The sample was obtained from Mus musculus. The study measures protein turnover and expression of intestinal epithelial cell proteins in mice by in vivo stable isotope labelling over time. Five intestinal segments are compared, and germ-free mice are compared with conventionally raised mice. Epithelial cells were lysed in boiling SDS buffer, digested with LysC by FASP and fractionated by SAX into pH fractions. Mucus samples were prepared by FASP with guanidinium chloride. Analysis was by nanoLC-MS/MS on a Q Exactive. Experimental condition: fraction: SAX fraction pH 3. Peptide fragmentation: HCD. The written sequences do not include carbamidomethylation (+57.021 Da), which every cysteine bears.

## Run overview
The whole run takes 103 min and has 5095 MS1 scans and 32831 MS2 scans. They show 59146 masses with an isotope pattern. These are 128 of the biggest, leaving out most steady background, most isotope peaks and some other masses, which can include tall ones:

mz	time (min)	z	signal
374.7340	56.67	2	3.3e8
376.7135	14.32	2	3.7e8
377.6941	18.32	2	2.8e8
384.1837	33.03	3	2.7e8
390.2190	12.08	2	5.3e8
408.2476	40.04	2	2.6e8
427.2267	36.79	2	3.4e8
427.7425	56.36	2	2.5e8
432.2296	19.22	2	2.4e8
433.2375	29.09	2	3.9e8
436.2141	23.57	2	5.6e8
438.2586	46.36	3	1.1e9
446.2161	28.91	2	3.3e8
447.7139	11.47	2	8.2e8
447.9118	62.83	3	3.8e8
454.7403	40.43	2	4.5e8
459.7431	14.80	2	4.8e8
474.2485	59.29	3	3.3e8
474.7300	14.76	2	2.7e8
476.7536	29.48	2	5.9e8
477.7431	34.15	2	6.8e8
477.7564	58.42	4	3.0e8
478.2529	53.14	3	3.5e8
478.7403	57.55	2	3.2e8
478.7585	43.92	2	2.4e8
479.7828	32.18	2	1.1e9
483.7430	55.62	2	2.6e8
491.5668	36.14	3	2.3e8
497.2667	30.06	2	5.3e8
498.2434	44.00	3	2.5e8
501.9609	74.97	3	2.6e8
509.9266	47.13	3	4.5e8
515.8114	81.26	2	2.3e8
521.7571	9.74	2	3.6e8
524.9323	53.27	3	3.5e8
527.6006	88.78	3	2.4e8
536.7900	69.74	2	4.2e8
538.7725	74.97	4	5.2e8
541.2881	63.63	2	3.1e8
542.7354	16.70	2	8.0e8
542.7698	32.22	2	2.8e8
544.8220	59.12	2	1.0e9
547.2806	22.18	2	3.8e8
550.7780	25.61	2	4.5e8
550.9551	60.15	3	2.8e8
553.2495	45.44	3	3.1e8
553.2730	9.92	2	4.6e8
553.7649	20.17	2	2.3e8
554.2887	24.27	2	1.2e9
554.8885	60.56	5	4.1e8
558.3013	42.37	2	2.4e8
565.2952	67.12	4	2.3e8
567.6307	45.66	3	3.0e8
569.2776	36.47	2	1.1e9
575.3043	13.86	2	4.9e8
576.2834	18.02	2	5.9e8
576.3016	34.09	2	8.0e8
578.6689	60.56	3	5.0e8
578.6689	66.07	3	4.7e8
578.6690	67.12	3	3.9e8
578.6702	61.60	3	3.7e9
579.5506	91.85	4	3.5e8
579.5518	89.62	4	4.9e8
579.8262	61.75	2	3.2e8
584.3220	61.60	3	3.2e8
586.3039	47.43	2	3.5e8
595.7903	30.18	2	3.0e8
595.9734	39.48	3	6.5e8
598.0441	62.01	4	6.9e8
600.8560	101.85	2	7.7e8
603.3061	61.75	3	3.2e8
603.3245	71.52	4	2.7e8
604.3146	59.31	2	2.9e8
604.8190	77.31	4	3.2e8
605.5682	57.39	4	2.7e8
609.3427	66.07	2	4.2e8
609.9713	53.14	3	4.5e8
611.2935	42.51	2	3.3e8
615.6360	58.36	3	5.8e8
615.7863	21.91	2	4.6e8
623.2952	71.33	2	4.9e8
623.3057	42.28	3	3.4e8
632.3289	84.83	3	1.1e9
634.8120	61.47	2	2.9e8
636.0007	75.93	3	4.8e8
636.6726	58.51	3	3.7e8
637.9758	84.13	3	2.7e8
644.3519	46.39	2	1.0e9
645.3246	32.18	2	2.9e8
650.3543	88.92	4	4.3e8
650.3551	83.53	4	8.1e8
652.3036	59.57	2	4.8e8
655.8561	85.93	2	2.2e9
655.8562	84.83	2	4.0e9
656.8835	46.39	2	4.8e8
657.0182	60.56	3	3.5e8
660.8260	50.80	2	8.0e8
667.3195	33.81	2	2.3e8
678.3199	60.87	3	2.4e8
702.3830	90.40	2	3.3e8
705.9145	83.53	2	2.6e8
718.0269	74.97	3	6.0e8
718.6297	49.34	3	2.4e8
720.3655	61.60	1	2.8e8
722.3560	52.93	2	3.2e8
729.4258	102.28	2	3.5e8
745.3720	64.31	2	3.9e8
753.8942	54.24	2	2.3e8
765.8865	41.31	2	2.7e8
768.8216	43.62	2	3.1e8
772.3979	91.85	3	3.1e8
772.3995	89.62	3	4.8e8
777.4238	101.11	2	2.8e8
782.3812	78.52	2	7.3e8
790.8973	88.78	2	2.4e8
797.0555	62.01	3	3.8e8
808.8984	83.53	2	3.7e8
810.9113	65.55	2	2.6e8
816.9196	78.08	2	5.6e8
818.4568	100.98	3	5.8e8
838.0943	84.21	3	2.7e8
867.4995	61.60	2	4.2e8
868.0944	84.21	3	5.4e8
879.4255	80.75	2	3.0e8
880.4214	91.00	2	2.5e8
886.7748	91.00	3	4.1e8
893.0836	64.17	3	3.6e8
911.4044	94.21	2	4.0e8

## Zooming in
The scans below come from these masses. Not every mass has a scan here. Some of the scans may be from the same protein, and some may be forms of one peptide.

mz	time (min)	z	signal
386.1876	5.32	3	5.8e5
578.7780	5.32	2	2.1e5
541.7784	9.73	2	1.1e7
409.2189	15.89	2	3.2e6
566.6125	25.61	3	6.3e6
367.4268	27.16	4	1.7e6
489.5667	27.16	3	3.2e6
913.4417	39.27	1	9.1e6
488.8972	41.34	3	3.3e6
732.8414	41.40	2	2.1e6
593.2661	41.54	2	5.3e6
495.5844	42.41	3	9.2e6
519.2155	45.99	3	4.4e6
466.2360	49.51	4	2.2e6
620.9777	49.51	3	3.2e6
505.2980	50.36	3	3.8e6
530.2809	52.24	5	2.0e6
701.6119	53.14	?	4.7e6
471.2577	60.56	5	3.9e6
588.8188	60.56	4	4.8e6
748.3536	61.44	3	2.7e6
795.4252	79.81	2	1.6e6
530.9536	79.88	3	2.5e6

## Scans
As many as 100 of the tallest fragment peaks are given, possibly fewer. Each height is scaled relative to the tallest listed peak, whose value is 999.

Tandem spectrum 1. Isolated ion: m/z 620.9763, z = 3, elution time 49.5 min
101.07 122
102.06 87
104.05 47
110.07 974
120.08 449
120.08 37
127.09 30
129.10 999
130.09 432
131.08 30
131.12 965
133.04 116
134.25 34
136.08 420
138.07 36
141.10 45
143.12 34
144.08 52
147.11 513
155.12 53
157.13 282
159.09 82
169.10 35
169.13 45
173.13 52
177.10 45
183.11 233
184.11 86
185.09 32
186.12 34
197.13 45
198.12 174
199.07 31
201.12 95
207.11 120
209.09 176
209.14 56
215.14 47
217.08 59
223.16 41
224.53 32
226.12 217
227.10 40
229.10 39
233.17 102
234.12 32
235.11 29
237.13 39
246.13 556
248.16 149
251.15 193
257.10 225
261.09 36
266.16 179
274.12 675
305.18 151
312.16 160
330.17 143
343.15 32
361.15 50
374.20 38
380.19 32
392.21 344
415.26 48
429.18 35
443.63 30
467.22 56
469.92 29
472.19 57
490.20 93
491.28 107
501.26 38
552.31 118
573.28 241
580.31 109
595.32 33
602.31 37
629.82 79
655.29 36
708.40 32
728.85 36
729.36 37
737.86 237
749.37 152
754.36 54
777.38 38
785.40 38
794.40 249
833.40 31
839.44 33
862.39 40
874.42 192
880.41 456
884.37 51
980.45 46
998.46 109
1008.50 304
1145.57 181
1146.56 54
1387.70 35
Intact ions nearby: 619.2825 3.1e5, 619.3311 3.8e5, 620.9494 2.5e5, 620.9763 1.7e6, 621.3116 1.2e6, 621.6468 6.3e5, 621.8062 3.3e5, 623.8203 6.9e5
Peak labels: 102.06 immonium E; 104.05 immonium M; 110.07 immonium H; 129.10 y1-H2O+; 130.09 y1-NH3+; 133.04 immonium C(cam); 147.11 y1+; 173.13 LS-CO internal; 183.11 LS-H2O internal; 199.07 SE-H2O internal; 201.12 LS internal; 217.08 SE internal; 223.16 IH-CO internal; 246.13 a2+; 248.16 y2+; 251.15 IH internal; 261.09 ME internal; 266.16 HK internal; 274.12 b2+; 305.18 y3+; 312.16 LSE-H2O internal; 330.17 LSE internal; 343.15 CLS-H2O internal; 361.15 CLS internal; 374.20 y4-H2O+; 380.19 EIH internal; 392.21 y4+; 467.22 SEIH internal; 490.20 CLSE internal; 491.28 y5+; 573.28 y10++; 602.31 y6-H2O+; 629.82 y11++; 728.85 y13-H2O++; 729.36 y13-H2O++ isotope; 737.86 y13++; 749.37 y7+; 785.40 y14-H2O++; 794.40 y14++; 862.39 y8-H2O+; 874.42 y15++; 880.41 y8+; 1008.50 y9+; 1145.57 y10+; 1387.70 y12+
Call: LCLSEIHKMEEVSGTK - secure

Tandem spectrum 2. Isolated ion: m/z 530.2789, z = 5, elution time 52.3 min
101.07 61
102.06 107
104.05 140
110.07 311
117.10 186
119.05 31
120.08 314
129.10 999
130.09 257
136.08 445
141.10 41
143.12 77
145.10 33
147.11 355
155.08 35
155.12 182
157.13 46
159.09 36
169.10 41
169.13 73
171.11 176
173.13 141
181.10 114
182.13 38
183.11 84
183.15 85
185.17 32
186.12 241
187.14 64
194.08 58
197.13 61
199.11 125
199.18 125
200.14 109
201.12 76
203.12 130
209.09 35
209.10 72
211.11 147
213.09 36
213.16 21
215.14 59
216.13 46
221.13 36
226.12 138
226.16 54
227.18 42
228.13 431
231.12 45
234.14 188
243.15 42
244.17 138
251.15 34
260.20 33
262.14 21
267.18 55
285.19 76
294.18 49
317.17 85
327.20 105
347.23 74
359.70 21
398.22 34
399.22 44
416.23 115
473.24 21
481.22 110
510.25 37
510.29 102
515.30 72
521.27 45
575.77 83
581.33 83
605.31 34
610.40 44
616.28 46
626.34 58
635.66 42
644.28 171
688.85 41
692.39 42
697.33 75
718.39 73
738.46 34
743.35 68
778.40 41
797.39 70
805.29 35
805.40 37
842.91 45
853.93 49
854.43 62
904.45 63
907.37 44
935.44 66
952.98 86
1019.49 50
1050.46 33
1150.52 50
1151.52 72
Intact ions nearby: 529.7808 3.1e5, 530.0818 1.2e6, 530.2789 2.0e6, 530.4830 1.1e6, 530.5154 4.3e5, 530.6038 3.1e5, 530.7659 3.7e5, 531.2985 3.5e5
Peak labels: 101.07 immonium Q; 104.05 immonium M; 110.07 immonium H; 129.10 y1-H2O+; 130.09 y1-NH3+; 136.08 immonium Y; 147.11 y1+; 200.14 a2+; 211.11 b2-NH3+; 216.13 y2-H2O+; 228.13 b2+; 234.14 y2+; 285.19 GKV internal; 317.17 MGK internal; 327.20 b3+; 347.23 y3+; 359.70 y6++; 399.22 PTIS internal; 416.23 VMGK internal; 510.29 y4+; 581.33 y5+; 626.34 b6-NH3+; 635.66 y17+++; 697.33 y12++; 718.39 y6+; 797.39 y14++; 853.93 y15++; 854.43 y15++ isotope; 904.45 y16++; 935.44 y8+; 952.98 y17++; 1050.46 y9+; 1151.52 y10+
Call: VQVMGKVPTISINKTDGCHAYLSK with an M+1 precursor - probable

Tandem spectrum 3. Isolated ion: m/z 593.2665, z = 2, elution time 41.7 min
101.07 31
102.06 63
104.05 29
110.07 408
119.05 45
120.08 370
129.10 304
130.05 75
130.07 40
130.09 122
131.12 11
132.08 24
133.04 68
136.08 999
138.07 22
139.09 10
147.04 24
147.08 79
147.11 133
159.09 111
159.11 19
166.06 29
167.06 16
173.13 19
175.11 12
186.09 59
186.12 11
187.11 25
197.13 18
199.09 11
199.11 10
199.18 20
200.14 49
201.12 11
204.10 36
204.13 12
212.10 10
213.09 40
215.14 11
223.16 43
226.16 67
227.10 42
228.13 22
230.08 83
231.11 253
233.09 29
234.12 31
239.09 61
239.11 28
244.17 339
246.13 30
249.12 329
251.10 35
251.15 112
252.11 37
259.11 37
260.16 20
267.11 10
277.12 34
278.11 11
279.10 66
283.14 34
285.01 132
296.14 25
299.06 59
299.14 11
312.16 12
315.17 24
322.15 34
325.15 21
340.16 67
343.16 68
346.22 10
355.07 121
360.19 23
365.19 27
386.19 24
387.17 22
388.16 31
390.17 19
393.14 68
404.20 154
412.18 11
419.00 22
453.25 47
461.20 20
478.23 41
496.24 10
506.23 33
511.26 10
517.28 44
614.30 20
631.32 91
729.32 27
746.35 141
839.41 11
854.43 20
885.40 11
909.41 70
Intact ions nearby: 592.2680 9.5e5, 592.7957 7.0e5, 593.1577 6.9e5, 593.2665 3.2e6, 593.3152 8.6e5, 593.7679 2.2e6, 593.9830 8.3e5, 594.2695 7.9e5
Peak labels: 102.06 a1+; 120.08 immonium F; 129.10 y1-H2O+; 130.09 y1-NH3+; 133.04 immonium C(cam); 136.08 immonium Y; 147.11 y1+; 200.14 NL-CO internal; 226.16 y2-H2O+; 228.13 NL internal; 230.08 DN internal; 244.17 y2+; 249.12 a2+; 251.10 YD-CO internal; 259.11 b2-H2O+; 277.12 b2+; 279.10 YD internal; 343.16 DNL internal; 386.19 y3-H2O+; 387.17 y3-NH3+; 388.16 NLC internal; 393.14 YDN internal; 404.20 y3+; 412.18 a3+; 506.23 YDNL internal; 517.28 y4+; 614.30 y5-NH3+; 631.32 y5+; 729.32 y6-NH3+; 746.35 y6+; 909.41 y7+
Call: EFYDNLCPK - secure

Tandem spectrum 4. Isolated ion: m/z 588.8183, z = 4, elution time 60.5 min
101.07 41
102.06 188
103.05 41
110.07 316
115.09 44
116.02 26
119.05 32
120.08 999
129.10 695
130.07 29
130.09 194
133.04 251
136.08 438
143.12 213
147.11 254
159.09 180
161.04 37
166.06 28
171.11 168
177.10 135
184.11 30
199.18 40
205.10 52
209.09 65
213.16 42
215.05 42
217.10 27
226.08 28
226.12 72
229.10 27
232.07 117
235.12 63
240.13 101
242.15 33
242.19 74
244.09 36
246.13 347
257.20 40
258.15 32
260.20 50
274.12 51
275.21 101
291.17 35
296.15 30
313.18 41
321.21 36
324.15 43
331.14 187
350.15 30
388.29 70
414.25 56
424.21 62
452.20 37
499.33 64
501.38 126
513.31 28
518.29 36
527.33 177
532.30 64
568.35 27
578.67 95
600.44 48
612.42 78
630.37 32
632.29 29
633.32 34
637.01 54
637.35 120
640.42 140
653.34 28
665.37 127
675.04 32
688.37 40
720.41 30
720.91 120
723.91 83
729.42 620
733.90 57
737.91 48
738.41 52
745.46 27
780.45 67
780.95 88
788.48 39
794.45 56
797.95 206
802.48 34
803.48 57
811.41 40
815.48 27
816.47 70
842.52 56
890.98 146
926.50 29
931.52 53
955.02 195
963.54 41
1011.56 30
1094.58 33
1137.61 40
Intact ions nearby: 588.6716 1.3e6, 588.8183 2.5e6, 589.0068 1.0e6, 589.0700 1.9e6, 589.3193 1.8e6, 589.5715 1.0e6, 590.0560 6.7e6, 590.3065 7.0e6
Peak labels: 101.07 immonium Q; 110.07 immonium H; 120.08 immonium F; 129.10 y1-H2O+; 130.09 y1-NH3+; 133.04 immonium C(cam); 143.12 a2+; 147.11 y1+; 159.09 immonium W; 171.11 b2+; 232.07 AC internal; 235.12 HP internal; 242.15 IGA internal; 246.13 CI-CO internal; 258.15 y2-NH3+; 274.12 CI internal; 296.15 WH-CO internal; 324.15 WH internal; 331.14 b3+; 414.25 SVAR internal; 452.20 GAWH internal; 532.30 y15+++; 630.37 y6+; 637.01 y18+++; 637.35 y18+++ isotope; 720.41 y14-H2O++; 720.91 y14-NH3++; 729.42 y14++; 797.95 y15++; 816.47 y8+; 890.98 y16++; 926.50 y17++; 955.02 y18++; 963.54 y9+; 1011.56 y19++; 1094.58 b21-H2O++
Call: VACIGAWHPARVAFSVARAGQK - secure

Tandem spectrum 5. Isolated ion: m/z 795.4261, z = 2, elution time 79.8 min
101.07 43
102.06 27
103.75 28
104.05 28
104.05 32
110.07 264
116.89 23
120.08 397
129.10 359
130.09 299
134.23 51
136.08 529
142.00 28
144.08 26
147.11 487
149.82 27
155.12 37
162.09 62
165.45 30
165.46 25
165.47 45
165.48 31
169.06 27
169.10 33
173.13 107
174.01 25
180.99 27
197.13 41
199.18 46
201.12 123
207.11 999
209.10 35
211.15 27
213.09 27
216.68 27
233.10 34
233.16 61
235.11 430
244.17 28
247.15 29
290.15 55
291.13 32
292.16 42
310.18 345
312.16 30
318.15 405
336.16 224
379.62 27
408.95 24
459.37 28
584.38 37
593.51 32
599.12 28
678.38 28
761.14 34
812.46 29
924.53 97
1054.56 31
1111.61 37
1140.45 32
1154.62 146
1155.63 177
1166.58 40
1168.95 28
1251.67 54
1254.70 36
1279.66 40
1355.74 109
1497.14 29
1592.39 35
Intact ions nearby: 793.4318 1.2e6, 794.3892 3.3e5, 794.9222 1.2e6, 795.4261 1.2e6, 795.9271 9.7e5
Peak labels: 102.06 immonium E; 104.05 immonium M; 120.08 immonium F; 129.10 y1-H2O+; 130.09 y1-NH3+; 136.08 immonium Y; 147.11 y1+; 173.13 TV-CO internal; 201.12 TV internal; 207.11 a2+; 233.10 TM internal; 235.11 b2+; 292.16 y2-H2O+; 310.18 y2+; 318.15 b3-H2O+; 336.16 b3+; 924.53 y7+; 1154.62 y9+; 1155.63 y9+ isotope; 1166.58 b10+; 1251.67 a11+; 1279.66 b11+
Call: SFTVTELRTMIYK with an M+1 precursor - secure

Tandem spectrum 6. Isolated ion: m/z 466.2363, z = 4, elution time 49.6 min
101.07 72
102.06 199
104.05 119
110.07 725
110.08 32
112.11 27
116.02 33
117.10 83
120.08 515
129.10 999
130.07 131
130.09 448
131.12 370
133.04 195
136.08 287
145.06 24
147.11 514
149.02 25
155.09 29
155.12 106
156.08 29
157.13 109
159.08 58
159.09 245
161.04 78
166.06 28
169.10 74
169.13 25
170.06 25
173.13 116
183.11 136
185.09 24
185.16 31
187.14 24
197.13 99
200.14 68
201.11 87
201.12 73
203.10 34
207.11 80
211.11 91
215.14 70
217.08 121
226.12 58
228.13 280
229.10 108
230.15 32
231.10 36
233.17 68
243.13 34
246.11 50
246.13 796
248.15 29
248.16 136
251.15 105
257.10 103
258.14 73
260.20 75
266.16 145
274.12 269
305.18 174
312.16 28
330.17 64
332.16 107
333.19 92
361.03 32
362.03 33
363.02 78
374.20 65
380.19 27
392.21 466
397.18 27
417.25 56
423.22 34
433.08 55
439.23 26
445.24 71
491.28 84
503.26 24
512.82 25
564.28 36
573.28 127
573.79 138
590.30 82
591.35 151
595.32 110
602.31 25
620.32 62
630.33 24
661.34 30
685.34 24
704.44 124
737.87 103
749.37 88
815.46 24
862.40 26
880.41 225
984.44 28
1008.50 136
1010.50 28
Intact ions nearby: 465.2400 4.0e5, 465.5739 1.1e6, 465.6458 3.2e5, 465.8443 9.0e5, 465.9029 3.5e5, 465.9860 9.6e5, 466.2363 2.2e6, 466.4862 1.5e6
Peak labels: 102.06 immonium E; 104.05 immonium M; 110.07 immonium H; 129.10 y1-H2O+; 130.09 y1-NH3+; 133.04 immonium C(cam); 147.11 y1+; 230.15 y2-H2O+; 246.11 SGT internal; 246.13 a2+; 248.16 y2+; 274.12 b2+; 305.18 y3+; 312.16 LSE-H2O internal; 330.17 LSE internal; 374.20 y4-H2O+; 380.19 EIH internal; 392.21 y4+; 491.28 y5+; 564.28 y10-H2O++; 573.28 y10++; 573.79 y10++ isotope; 602.31 y6-H2O+; 620.32 y6+; 685.34 y12-H2O++; 737.87 y13++; 749.37 y7+; 862.40 y8-H2O+; 880.41 y8+; 1008.50 y9+
Call: LCLSEIHKMEEVSGTK with an M+1 precursor - secure

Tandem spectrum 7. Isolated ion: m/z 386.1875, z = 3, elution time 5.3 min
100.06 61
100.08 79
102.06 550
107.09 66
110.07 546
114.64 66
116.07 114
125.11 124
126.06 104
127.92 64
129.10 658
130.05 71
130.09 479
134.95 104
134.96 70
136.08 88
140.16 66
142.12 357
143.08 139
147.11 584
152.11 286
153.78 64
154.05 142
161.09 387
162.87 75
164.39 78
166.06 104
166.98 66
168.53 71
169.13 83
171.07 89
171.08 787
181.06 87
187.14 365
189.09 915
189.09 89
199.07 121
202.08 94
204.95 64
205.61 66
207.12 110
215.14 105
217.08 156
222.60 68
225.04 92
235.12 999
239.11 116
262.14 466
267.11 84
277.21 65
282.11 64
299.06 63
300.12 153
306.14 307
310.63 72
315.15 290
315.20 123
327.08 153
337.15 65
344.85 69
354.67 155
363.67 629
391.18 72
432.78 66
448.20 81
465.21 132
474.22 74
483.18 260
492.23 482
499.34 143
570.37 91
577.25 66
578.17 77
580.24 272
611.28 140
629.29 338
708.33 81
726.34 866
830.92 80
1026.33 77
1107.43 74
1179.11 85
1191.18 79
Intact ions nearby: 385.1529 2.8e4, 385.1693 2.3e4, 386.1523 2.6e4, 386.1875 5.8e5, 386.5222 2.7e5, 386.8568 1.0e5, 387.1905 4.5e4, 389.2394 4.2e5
Peak labels: 102.06 immonium E; 110.07 immonium H; 129.10 y1-H2O+; 130.09 y1-NH3+; 147.11 y1+; 187.14 a2+; 215.14 b2+; 262.14 y2+; 306.14 y5-H2O++; 315.15 y5++; 354.67 y6-H2O++; 363.67 y6++; 391.18 y3+; 465.21 EPHT internal; 474.22 y4-H2O+; 483.18 HTED internal; 492.23 y4+; 580.24 PHTED internal; 611.28 y5-H2O+; 629.29 y5+; 708.33 y6-H2O+; 726.34 y6+
Call: LTSEPHTEDK - secure

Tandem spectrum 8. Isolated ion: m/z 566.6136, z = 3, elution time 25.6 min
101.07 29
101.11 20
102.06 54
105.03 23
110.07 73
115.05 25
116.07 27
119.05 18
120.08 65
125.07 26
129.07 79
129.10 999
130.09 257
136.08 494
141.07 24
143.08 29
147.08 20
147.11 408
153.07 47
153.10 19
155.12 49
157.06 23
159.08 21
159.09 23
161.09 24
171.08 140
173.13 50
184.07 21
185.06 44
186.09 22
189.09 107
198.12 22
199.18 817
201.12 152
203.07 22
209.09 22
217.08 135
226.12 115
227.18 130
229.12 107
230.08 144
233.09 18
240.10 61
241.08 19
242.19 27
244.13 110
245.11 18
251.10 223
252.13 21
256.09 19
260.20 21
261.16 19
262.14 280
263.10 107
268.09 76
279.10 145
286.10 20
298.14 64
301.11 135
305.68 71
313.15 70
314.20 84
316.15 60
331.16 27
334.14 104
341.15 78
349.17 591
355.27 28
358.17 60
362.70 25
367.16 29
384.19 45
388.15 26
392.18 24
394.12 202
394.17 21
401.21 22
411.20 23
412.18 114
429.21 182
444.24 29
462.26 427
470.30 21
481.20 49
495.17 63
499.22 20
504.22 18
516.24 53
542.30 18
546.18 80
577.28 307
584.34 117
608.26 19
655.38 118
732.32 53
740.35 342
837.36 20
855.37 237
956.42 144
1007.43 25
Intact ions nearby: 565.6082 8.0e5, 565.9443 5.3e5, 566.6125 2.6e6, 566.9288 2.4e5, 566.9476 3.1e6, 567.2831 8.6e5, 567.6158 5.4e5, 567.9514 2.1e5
Peak labels: 101.11 immonium K; 129.10 y1-H2O+; 130.09 y1-NH3+; 136.08 immonium Y; 141.07 AS-H2O internal; 147.11 y1+; 159.08 AS internal; 161.09 ST-CO internal; 171.08 ST-H2O internal; 173.13 LS-CO internal; 185.06 SD-H2O internal; 186.09 NA internal; 189.09 ST internal; 199.18 a2+; 201.12 LS internal; 203.07 SD internal; 217.08 TD internal; 227.18 b2+; 229.12 DL internal; 230.08 N[+0.9840]N internal; 242.19 IK internal; 244.13 y2-H2O+; 245.11 y2-NH3+; 251.10 DY-CO internal; 262.14 y2+; 279.10 DY internal; 298.14 DLS-H2O internal; 301.11 N[+0.9840]NA internal; 316.15 DLS internal; 331.16 y3-H2O+; 349.17 y3+; 355.27 b3+; 358.17 KN[+0.9840]N internal; 362.70 b7-H2O++; 388.15 N[+0.9840]NAS internal; 392.18 YDL internal; 394.12 DYD internal; 429.21 KN[+0.9840]NA internal; 444.24 y4-H2O+; 462.26 y4+; 470.30 b4+; 495.17 TDYD internal; 577.28 y5+; 584.34 b5+; 655.38 b6+; 740.35 y6+; 837.36 y7-H2O+; 855.37 y7+; 956.42 y8+
Call: LIKN[+0.9840]NASTDYDLSDK - favoured; or LIKNN[+0.9840]ASTDYDLSDK - outside chance
The doubt is over which residue is modified.

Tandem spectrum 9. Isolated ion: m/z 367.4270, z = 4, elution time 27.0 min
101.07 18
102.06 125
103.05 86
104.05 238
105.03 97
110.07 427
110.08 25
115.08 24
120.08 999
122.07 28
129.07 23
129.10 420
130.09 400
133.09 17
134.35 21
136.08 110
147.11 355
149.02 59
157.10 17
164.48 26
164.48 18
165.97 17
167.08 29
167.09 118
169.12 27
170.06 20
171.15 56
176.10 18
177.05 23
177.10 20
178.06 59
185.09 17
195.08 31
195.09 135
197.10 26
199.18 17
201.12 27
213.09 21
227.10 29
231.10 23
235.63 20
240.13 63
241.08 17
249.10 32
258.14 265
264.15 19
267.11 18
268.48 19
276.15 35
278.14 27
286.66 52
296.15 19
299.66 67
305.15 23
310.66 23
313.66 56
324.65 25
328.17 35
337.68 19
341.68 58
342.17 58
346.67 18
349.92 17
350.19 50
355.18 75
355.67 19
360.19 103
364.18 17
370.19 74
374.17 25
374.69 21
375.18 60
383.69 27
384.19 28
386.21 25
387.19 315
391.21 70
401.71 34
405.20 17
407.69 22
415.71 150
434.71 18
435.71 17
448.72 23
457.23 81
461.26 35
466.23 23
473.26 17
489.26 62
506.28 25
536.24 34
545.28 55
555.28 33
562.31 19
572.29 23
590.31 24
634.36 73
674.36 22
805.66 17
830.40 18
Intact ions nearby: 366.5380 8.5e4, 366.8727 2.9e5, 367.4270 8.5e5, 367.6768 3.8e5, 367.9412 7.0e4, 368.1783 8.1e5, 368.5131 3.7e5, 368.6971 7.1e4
Peak labels: 101.07 immonium Q; 102.06 immonium E; 104.05 immonium M; 110.07 immonium H; 120.08 immonium F; 129.10 y1-H2O+; 130.09 y1-NH3+; 147.11 y1+; 167.09 GH-CO internal; 177.10 a2+; 195.09 GH internal; 258.14 y2-H2O+; 276.15 y2+; 278.14 b5++; 374.17 y6-H2O++; 387.19 y3-H2O+; 405.20 y3+; 415.71 b7++; 457.23 b8-H2O++; 466.23 b8++; 489.26 GRFQ internal; 536.24 y4+; 555.28 b5+; 830.40 b7+
Call: FGHGRFQTMEEK - secure

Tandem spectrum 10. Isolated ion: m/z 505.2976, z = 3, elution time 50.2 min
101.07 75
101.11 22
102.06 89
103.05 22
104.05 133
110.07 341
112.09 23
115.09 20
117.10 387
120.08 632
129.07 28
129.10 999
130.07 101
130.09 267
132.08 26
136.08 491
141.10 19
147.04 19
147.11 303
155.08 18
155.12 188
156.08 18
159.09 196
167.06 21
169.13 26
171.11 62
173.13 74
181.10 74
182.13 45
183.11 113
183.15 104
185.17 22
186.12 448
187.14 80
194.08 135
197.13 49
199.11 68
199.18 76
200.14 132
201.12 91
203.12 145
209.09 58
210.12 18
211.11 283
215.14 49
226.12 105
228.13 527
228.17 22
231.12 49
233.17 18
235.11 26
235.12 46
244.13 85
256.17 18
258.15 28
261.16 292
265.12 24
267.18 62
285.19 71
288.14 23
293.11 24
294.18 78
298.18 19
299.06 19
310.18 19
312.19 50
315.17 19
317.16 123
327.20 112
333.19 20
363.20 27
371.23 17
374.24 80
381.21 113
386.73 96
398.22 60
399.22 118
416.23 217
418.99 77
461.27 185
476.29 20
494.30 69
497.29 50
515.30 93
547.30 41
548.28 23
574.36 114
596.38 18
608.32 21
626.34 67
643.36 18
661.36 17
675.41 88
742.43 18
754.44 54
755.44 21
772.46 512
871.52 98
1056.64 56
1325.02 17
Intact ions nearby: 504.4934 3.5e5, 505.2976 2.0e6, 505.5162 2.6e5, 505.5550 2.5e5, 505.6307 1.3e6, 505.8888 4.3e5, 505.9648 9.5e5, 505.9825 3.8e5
Peak labels: 101.07 immonium Q; 101.11 immonium K; 104.05 immonium M; 129.10 y1-H2O+; 130.09 y1-NH3+; 147.11 y1+; 200.14 a2+; 210.12 b2-H2O+; 211.11 b2-NH3+; 228.13 b2+; 244.13 y2-NH3+; 261.16 y2+; 285.19 GKV internal; 288.14 VMG internal; 294.18 PTI-H2O internal; 298.18 VPT internal; 310.18 b3-NH3+; 312.19 PTI internal; 315.17 SIN internal; 317.16 MGK internal; 327.20 b3+; 363.20 b7-NH3++; 374.24 y3+; 386.73 y7++; 399.22 PTIS internal; 416.23 VMGK internal; 461.27 y4+; 574.36 y5+; 626.34 b6-NH3+; 643.36 b6+; 675.41 y6+; 742.43 b7+; 754.44 y7-H2O+; 755.44 y7-NH3+; 772.46 y7+; 871.52 y8+; 1056.64 y10+
Call: VQVMGKVPTISINK - secure

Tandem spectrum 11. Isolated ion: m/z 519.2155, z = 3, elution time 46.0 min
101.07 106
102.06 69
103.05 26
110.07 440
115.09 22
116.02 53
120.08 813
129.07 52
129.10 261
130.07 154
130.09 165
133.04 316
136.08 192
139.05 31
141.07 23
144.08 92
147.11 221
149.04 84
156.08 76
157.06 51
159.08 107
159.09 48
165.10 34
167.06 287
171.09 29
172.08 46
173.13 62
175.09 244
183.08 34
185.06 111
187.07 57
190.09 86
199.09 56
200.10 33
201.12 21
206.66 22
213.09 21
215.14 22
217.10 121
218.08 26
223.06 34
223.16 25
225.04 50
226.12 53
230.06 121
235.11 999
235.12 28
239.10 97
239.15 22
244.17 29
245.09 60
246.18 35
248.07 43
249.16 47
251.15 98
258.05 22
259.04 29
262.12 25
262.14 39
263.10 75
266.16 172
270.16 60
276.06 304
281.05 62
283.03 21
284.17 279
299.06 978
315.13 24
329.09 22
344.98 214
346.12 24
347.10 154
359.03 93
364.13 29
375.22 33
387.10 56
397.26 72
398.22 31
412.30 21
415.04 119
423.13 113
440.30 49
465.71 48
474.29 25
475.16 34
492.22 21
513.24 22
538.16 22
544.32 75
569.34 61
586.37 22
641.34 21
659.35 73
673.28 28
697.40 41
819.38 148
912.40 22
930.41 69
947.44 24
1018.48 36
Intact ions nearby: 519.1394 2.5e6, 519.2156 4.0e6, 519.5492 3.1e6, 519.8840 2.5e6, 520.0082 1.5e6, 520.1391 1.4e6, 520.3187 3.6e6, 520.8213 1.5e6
Peak labels: 101.07 immonium Q; 110.07 immonium H; 120.08 immonium F; 129.10 y1-H2O+; 130.09 y1-NH3+; 133.04 immonium C(cam); 147.11 y1+; 235.11 a2+; 245.09 b2-H2O+; 263.10 b2+; 266.16 y2-H2O+; 284.17 y2+; 315.13 DAQ internal; 347.10 CDA internal; 397.26 y3+; 398.22 FLH internal; 423.13 b3+; 465.71 y7-NH3++; 475.16 CDAQ internal; 513.24 DFLH internal; 538.16 b4+; 544.32 y4+; 641.34 y5-H2O+; 659.35 y5+; 819.38 y6+; 930.41 y7-NH3+; 947.44 y7+; 1018.48 y8+
Call: DFCDAQCDFLHK - secure

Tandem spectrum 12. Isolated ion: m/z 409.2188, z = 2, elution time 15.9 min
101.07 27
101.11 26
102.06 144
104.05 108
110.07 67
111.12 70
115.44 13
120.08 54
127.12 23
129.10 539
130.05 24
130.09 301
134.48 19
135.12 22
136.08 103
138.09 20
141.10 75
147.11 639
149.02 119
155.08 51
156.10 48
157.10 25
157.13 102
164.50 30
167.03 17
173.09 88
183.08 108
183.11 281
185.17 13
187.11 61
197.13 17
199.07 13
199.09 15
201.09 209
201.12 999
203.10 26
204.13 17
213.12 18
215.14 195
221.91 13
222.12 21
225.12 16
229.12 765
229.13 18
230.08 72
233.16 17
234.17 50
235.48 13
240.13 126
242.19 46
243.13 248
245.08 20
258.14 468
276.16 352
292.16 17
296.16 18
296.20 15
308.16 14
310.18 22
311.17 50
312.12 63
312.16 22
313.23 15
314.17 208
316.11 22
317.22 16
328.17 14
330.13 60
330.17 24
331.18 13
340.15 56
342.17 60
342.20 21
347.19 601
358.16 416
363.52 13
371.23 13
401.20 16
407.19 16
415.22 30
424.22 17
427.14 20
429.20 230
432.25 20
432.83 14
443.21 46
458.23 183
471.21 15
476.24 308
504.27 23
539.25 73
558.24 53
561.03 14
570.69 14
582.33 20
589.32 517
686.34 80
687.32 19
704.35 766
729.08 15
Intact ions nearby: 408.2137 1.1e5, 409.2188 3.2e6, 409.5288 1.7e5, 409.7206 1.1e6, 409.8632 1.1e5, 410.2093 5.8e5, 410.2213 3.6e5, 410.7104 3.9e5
Peak labels: 101.11 immonium K; 102.06 immonium E; 129.10 y1-H2O+; 130.09 y1-NH3+; 147.11 y1+; 173.09 EA-CO internal; 183.08 EA-H2O internal; 201.09 EA internal; 201.12 a2+; 215.14 LE-CO internal; 225.12 LE-H2O internal; 229.12 b2+; 243.13 LE internal; 258.14 y2-H2O+; 276.16 y2+; 296.16 LEA-H2O internal; 312.12 EAE-H2O internal; 314.17 LEA internal; 330.13 EAE internal; 330.17 y3-NH3+; 340.15 DLE-H2O internal; 342.20 b3+; 347.19 y3+; 358.16 DLE internal; 429.20 DLEA internal; 443.21 LEAE internal; 458.23 y4-H2O+; 476.24 y4+; 589.32 y5+; 686.34 y6-H2O+; 687.32 y6-NH3+; 704.35 y6+
Call: IDLEAEK - secure

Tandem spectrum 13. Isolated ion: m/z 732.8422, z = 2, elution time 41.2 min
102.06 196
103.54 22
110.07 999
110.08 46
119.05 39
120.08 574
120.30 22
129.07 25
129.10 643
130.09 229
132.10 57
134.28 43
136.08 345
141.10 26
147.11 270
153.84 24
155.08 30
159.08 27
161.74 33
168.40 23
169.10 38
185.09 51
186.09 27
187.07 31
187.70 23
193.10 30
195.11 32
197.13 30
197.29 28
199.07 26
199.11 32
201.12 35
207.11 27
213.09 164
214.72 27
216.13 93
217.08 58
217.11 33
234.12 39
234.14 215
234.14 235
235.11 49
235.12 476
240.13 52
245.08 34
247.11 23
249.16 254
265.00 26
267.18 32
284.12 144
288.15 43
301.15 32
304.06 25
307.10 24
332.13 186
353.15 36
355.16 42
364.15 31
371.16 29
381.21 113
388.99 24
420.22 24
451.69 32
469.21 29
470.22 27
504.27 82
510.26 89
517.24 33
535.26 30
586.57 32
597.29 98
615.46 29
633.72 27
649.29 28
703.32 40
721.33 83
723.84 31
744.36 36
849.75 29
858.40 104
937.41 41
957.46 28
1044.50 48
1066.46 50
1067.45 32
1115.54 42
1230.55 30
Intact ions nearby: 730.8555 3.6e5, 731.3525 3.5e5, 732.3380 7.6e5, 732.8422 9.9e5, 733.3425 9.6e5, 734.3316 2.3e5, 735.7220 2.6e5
Peak labels: 102.06 immonium E; 110.07 immonium H; 120.08 immonium F; 129.10 y1-H2O+; 130.09 y1-NH3+; 147.11 y1+; 159.08 AS internal; 185.09 PD-CO internal; 187.07 DA internal; 199.07 SE-H2O internal; 207.11 FS-CO internal; 213.09 PD internal; 216.13 y2-H2O+; 217.08 SE internal; 217.11 b2-H2O+; 234.14 y2+; 235.11 FS internal; 235.12 b2+; 284.12 PDA internal; 301.15 SVN internal; 332.13 b3-H2O+; 364.15 FSE internal; 371.16 PDAS internal; 381.21 y3+; 469.21 b9-H2O++; 470.22 PDASV internal; 510.26 y4+; 597.29 y5+; 703.32 b7-H2O+; 721.33 b7+; 723.84 parent-H2O++; 744.36 y6+; 858.40 y7+; 937.41 b9-H2O+; 957.46 y8+; 1044.50 y9+; 1066.46 b10-H2O+; 1067.45 b10-NH3+; 1115.54 y10+; 1230.55 y11+
Call: HPDASVNFSEFSK - secure

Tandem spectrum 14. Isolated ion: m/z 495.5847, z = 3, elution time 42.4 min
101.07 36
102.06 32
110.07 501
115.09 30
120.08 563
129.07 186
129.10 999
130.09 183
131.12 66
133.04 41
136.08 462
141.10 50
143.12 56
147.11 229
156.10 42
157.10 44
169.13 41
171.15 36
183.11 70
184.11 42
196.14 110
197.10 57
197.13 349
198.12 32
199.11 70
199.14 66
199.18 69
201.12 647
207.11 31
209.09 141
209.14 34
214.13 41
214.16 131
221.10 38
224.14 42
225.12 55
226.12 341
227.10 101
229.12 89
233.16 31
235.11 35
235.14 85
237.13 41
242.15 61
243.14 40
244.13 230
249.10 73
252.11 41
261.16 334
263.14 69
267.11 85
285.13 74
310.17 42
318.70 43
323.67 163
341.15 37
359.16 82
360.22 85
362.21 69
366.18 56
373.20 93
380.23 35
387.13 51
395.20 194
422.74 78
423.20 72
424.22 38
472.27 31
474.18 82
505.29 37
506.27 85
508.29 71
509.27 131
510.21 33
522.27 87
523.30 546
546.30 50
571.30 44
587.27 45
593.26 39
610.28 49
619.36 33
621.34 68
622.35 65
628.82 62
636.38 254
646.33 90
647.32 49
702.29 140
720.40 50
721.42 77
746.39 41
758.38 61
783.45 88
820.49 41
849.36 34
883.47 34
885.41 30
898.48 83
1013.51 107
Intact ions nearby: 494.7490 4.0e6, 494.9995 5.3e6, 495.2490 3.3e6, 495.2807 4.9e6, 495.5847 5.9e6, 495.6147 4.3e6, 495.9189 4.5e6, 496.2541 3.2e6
Peak labels: 120.08 immonium F; 129.10 y1-H2O+; 130.09 y1-NH3+; 136.08 immonium Y; 147.11 y1+; 201.12 a2+; 229.12 b2+; 285.13 b5-H2O++; 310.17 y2+; 318.70 y5++; 359.16 DKD internal; 474.18 DKDD internal; 505.29 y4-H2O+; 506.27 y4-NH3+; 523.30 y4+; 571.30 y9++; 587.27 b5+; 619.36 y5-NH3+; 628.82 y10++; 636.38 y5+; 702.29 b6+; 783.45 y6+; 849.36 b7+; 898.48 y7+; 1013.51 y8+
Call: DLDKDDFLGRYK - secure
Likely interfering peptide: QIGVEHVVVYVNK, charge 3, m/z 495.28; its peaks: 242.15 b2+; 261.16 y2+; 360.22 y3+; 622.35 y5+; 721.42 y6+; 820.49 y7+

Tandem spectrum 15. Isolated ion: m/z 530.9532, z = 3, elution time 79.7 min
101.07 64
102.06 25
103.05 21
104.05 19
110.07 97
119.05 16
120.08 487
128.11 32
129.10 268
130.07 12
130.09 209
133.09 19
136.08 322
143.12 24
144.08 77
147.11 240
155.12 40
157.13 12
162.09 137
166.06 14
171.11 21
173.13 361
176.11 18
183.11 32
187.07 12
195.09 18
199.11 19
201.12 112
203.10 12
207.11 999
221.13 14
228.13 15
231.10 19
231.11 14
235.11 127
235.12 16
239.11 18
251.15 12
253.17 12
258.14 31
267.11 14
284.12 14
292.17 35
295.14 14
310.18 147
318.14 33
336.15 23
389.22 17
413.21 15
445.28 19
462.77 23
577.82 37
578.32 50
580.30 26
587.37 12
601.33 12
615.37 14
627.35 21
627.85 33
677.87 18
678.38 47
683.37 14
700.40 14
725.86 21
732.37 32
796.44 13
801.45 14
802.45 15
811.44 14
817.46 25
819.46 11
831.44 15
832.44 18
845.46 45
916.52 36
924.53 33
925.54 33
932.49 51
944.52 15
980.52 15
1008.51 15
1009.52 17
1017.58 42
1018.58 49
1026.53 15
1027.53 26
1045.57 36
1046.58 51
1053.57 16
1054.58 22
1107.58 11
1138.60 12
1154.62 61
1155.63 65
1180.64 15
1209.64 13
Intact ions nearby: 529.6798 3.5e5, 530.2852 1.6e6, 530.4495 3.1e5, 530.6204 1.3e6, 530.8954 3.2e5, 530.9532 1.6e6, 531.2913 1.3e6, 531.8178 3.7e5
Peak labels: 102.06 immonium E; 104.05 immonium M; 120.08 immonium F; 129.10 y1-H2O+; 130.09 y1-NH3+; 136.08 immonium Y; 147.11 y1+; 173.13 TV-CO internal; 183.11 TV-H2O internal; 201.12 TV internal; 203.10 TE-CO internal; 207.11 a2+; 231.10 TE internal; 235.11 b2+; 292.17 y2-H2O+; 310.18 y2+; 318.14 b3-H2O+; 336.15 b3+; 462.77 y7++; 577.82 y9++; 578.32 y9++ isotope; 627.35 y10++; 627.85 y10++ isotope; 677.87 y11++; 678.38 y11++ isotope; 811.44 y6+; 924.53 y7+; 925.54 y7+ isotope; 1053.57 y8+; 1054.58 y8+ isotope; 1154.62 y9+; 1155.63 y9+ isotope
Call: SFTVTELRTMIYK with an M+2 precursor - secure

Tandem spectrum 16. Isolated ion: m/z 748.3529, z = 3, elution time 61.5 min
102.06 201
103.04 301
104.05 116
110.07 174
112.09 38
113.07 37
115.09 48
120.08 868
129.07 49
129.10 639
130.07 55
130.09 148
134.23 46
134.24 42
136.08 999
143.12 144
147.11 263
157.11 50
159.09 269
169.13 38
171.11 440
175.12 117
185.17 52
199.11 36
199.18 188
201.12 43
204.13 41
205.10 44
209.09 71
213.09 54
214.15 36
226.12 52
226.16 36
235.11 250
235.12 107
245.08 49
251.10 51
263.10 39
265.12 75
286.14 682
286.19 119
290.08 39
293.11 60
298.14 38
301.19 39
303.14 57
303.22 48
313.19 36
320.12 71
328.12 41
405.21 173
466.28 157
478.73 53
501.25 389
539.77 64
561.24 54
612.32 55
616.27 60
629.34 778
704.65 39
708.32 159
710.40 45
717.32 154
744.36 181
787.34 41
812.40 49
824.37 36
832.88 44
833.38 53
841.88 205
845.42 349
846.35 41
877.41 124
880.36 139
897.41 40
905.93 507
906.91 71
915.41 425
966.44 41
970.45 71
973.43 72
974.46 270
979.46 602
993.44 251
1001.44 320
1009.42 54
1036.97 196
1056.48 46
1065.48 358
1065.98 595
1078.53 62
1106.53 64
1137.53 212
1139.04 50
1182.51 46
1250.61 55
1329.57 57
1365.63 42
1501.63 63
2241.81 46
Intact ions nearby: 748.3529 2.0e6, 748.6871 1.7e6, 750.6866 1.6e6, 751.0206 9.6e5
Peak labels: 102.06 immonium E; 104.05 immonium M; 112.09 immonium R-NH3; 120.08 immonium F; 129.10 y1-H2O+; 130.09 y1-NH3+; 136.08 immonium Y; 143.12 a2+; 147.11 y1+; 171.11 b2+; 205.10 FG internal; 235.11 DF-CO internal; 263.10 DF internal; 265.12 YE-CO internal; 286.14 b3+; 286.19 y2-NH3+; 293.11 YE internal; 303.22 y2+; 320.12 GDF internal; 466.28 y3+; 478.73 y7-H2O++; 612.32 y4-NH3+; 629.34 y4+; 744.36 y5+; 845.42 y6+; 877.41 y13++; 897.41 y14-NH3++; 905.93 y14++; 970.45 y15-H2O++; 974.46 y7+; 979.46 y15++; 993.44 b9+; 1036.97 y16++; 1056.48 y17-H2O++; 1065.48 y17++; 1065.98 y17++ isotope; 1106.53 b10+; 1137.53 y8+; 1250.61 y9+; 1365.63 y10+
Call: IGDFGMTRDIYETDYYRK - secure

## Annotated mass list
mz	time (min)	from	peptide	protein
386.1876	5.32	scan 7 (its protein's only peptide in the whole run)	LTSEPHTEDK	Atxn10 (rests on one peptide)
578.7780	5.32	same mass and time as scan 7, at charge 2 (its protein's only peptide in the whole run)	LTSEPHTEDK	Atxn10 (rests on one peptide)
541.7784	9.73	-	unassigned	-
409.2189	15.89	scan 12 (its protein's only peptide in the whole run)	IDLEAEK	Nhlrc2 (rests on one peptide)
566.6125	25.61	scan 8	LIKN[+0.9840]NASTDYDLSDK (site uncertain)	Rpl3
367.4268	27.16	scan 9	FGHGRFQTMEEK	Rpl3
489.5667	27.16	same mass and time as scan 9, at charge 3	FGHGRFQTMEEK	Rpl3
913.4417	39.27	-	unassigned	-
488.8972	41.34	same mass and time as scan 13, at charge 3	HPDASVNFSEFSK	Hmgb1
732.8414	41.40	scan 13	HPDASVNFSEFSK	Hmgb1
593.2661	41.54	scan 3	EFYDNLCPK	Abr
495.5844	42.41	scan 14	DLDKDDFLGRYK	Esyt1
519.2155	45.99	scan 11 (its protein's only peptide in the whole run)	DFCDAQCDFLHK	Casz1 (rests on one peptide)
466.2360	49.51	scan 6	LCLSEIHKMEEVSGTK with an M+1 precursor	Insr
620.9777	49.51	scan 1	LCLSEIHKMEEVSGTK	Insr
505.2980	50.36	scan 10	VQVMGKVPTISINK	Cap1
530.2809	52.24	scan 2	VQVMGKVPTISINKTDGCHAYLSK with an M+1 precursor	Cap1
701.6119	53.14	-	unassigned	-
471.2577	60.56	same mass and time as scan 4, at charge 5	VACIGAWHPARVAFSVARAGQK	Rpl3
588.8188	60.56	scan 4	VACIGAWHPARVAFSVARAGQK	Rpl3
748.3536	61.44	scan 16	IGDFGMTRDIYETDYYRK	Insr (or a close relative)
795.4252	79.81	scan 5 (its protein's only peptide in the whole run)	SFTVTELRTMIYK with an M+1 precursor	Lactb2 (rests on one peptide)
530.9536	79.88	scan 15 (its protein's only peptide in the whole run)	SFTVTELRTMIYK with an M+2 precursor	Lactb2 (rests on one peptide)

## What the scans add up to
- Scans 1, 6 and 16: 2 peptides of Insulin receptor (Insr, P15208). These scans cover residues 461-476 and 1165-1182 of its 1372 residues. 1 of the peptides could also come from a close relative.
- Scans 2 and 10: 2 peptides of Adenylyl cyclase-associated protein 1 (Cap1, P40124). These scans cover residues 398-421 of its 474 residues.
- Scans 4, 8 and 9: 3 peptides of Large ribosomal subunit protein uL3 (Rpl3, P27659). These scans cover residues 251-272, 298-312 and 374-385 of its 403 residues.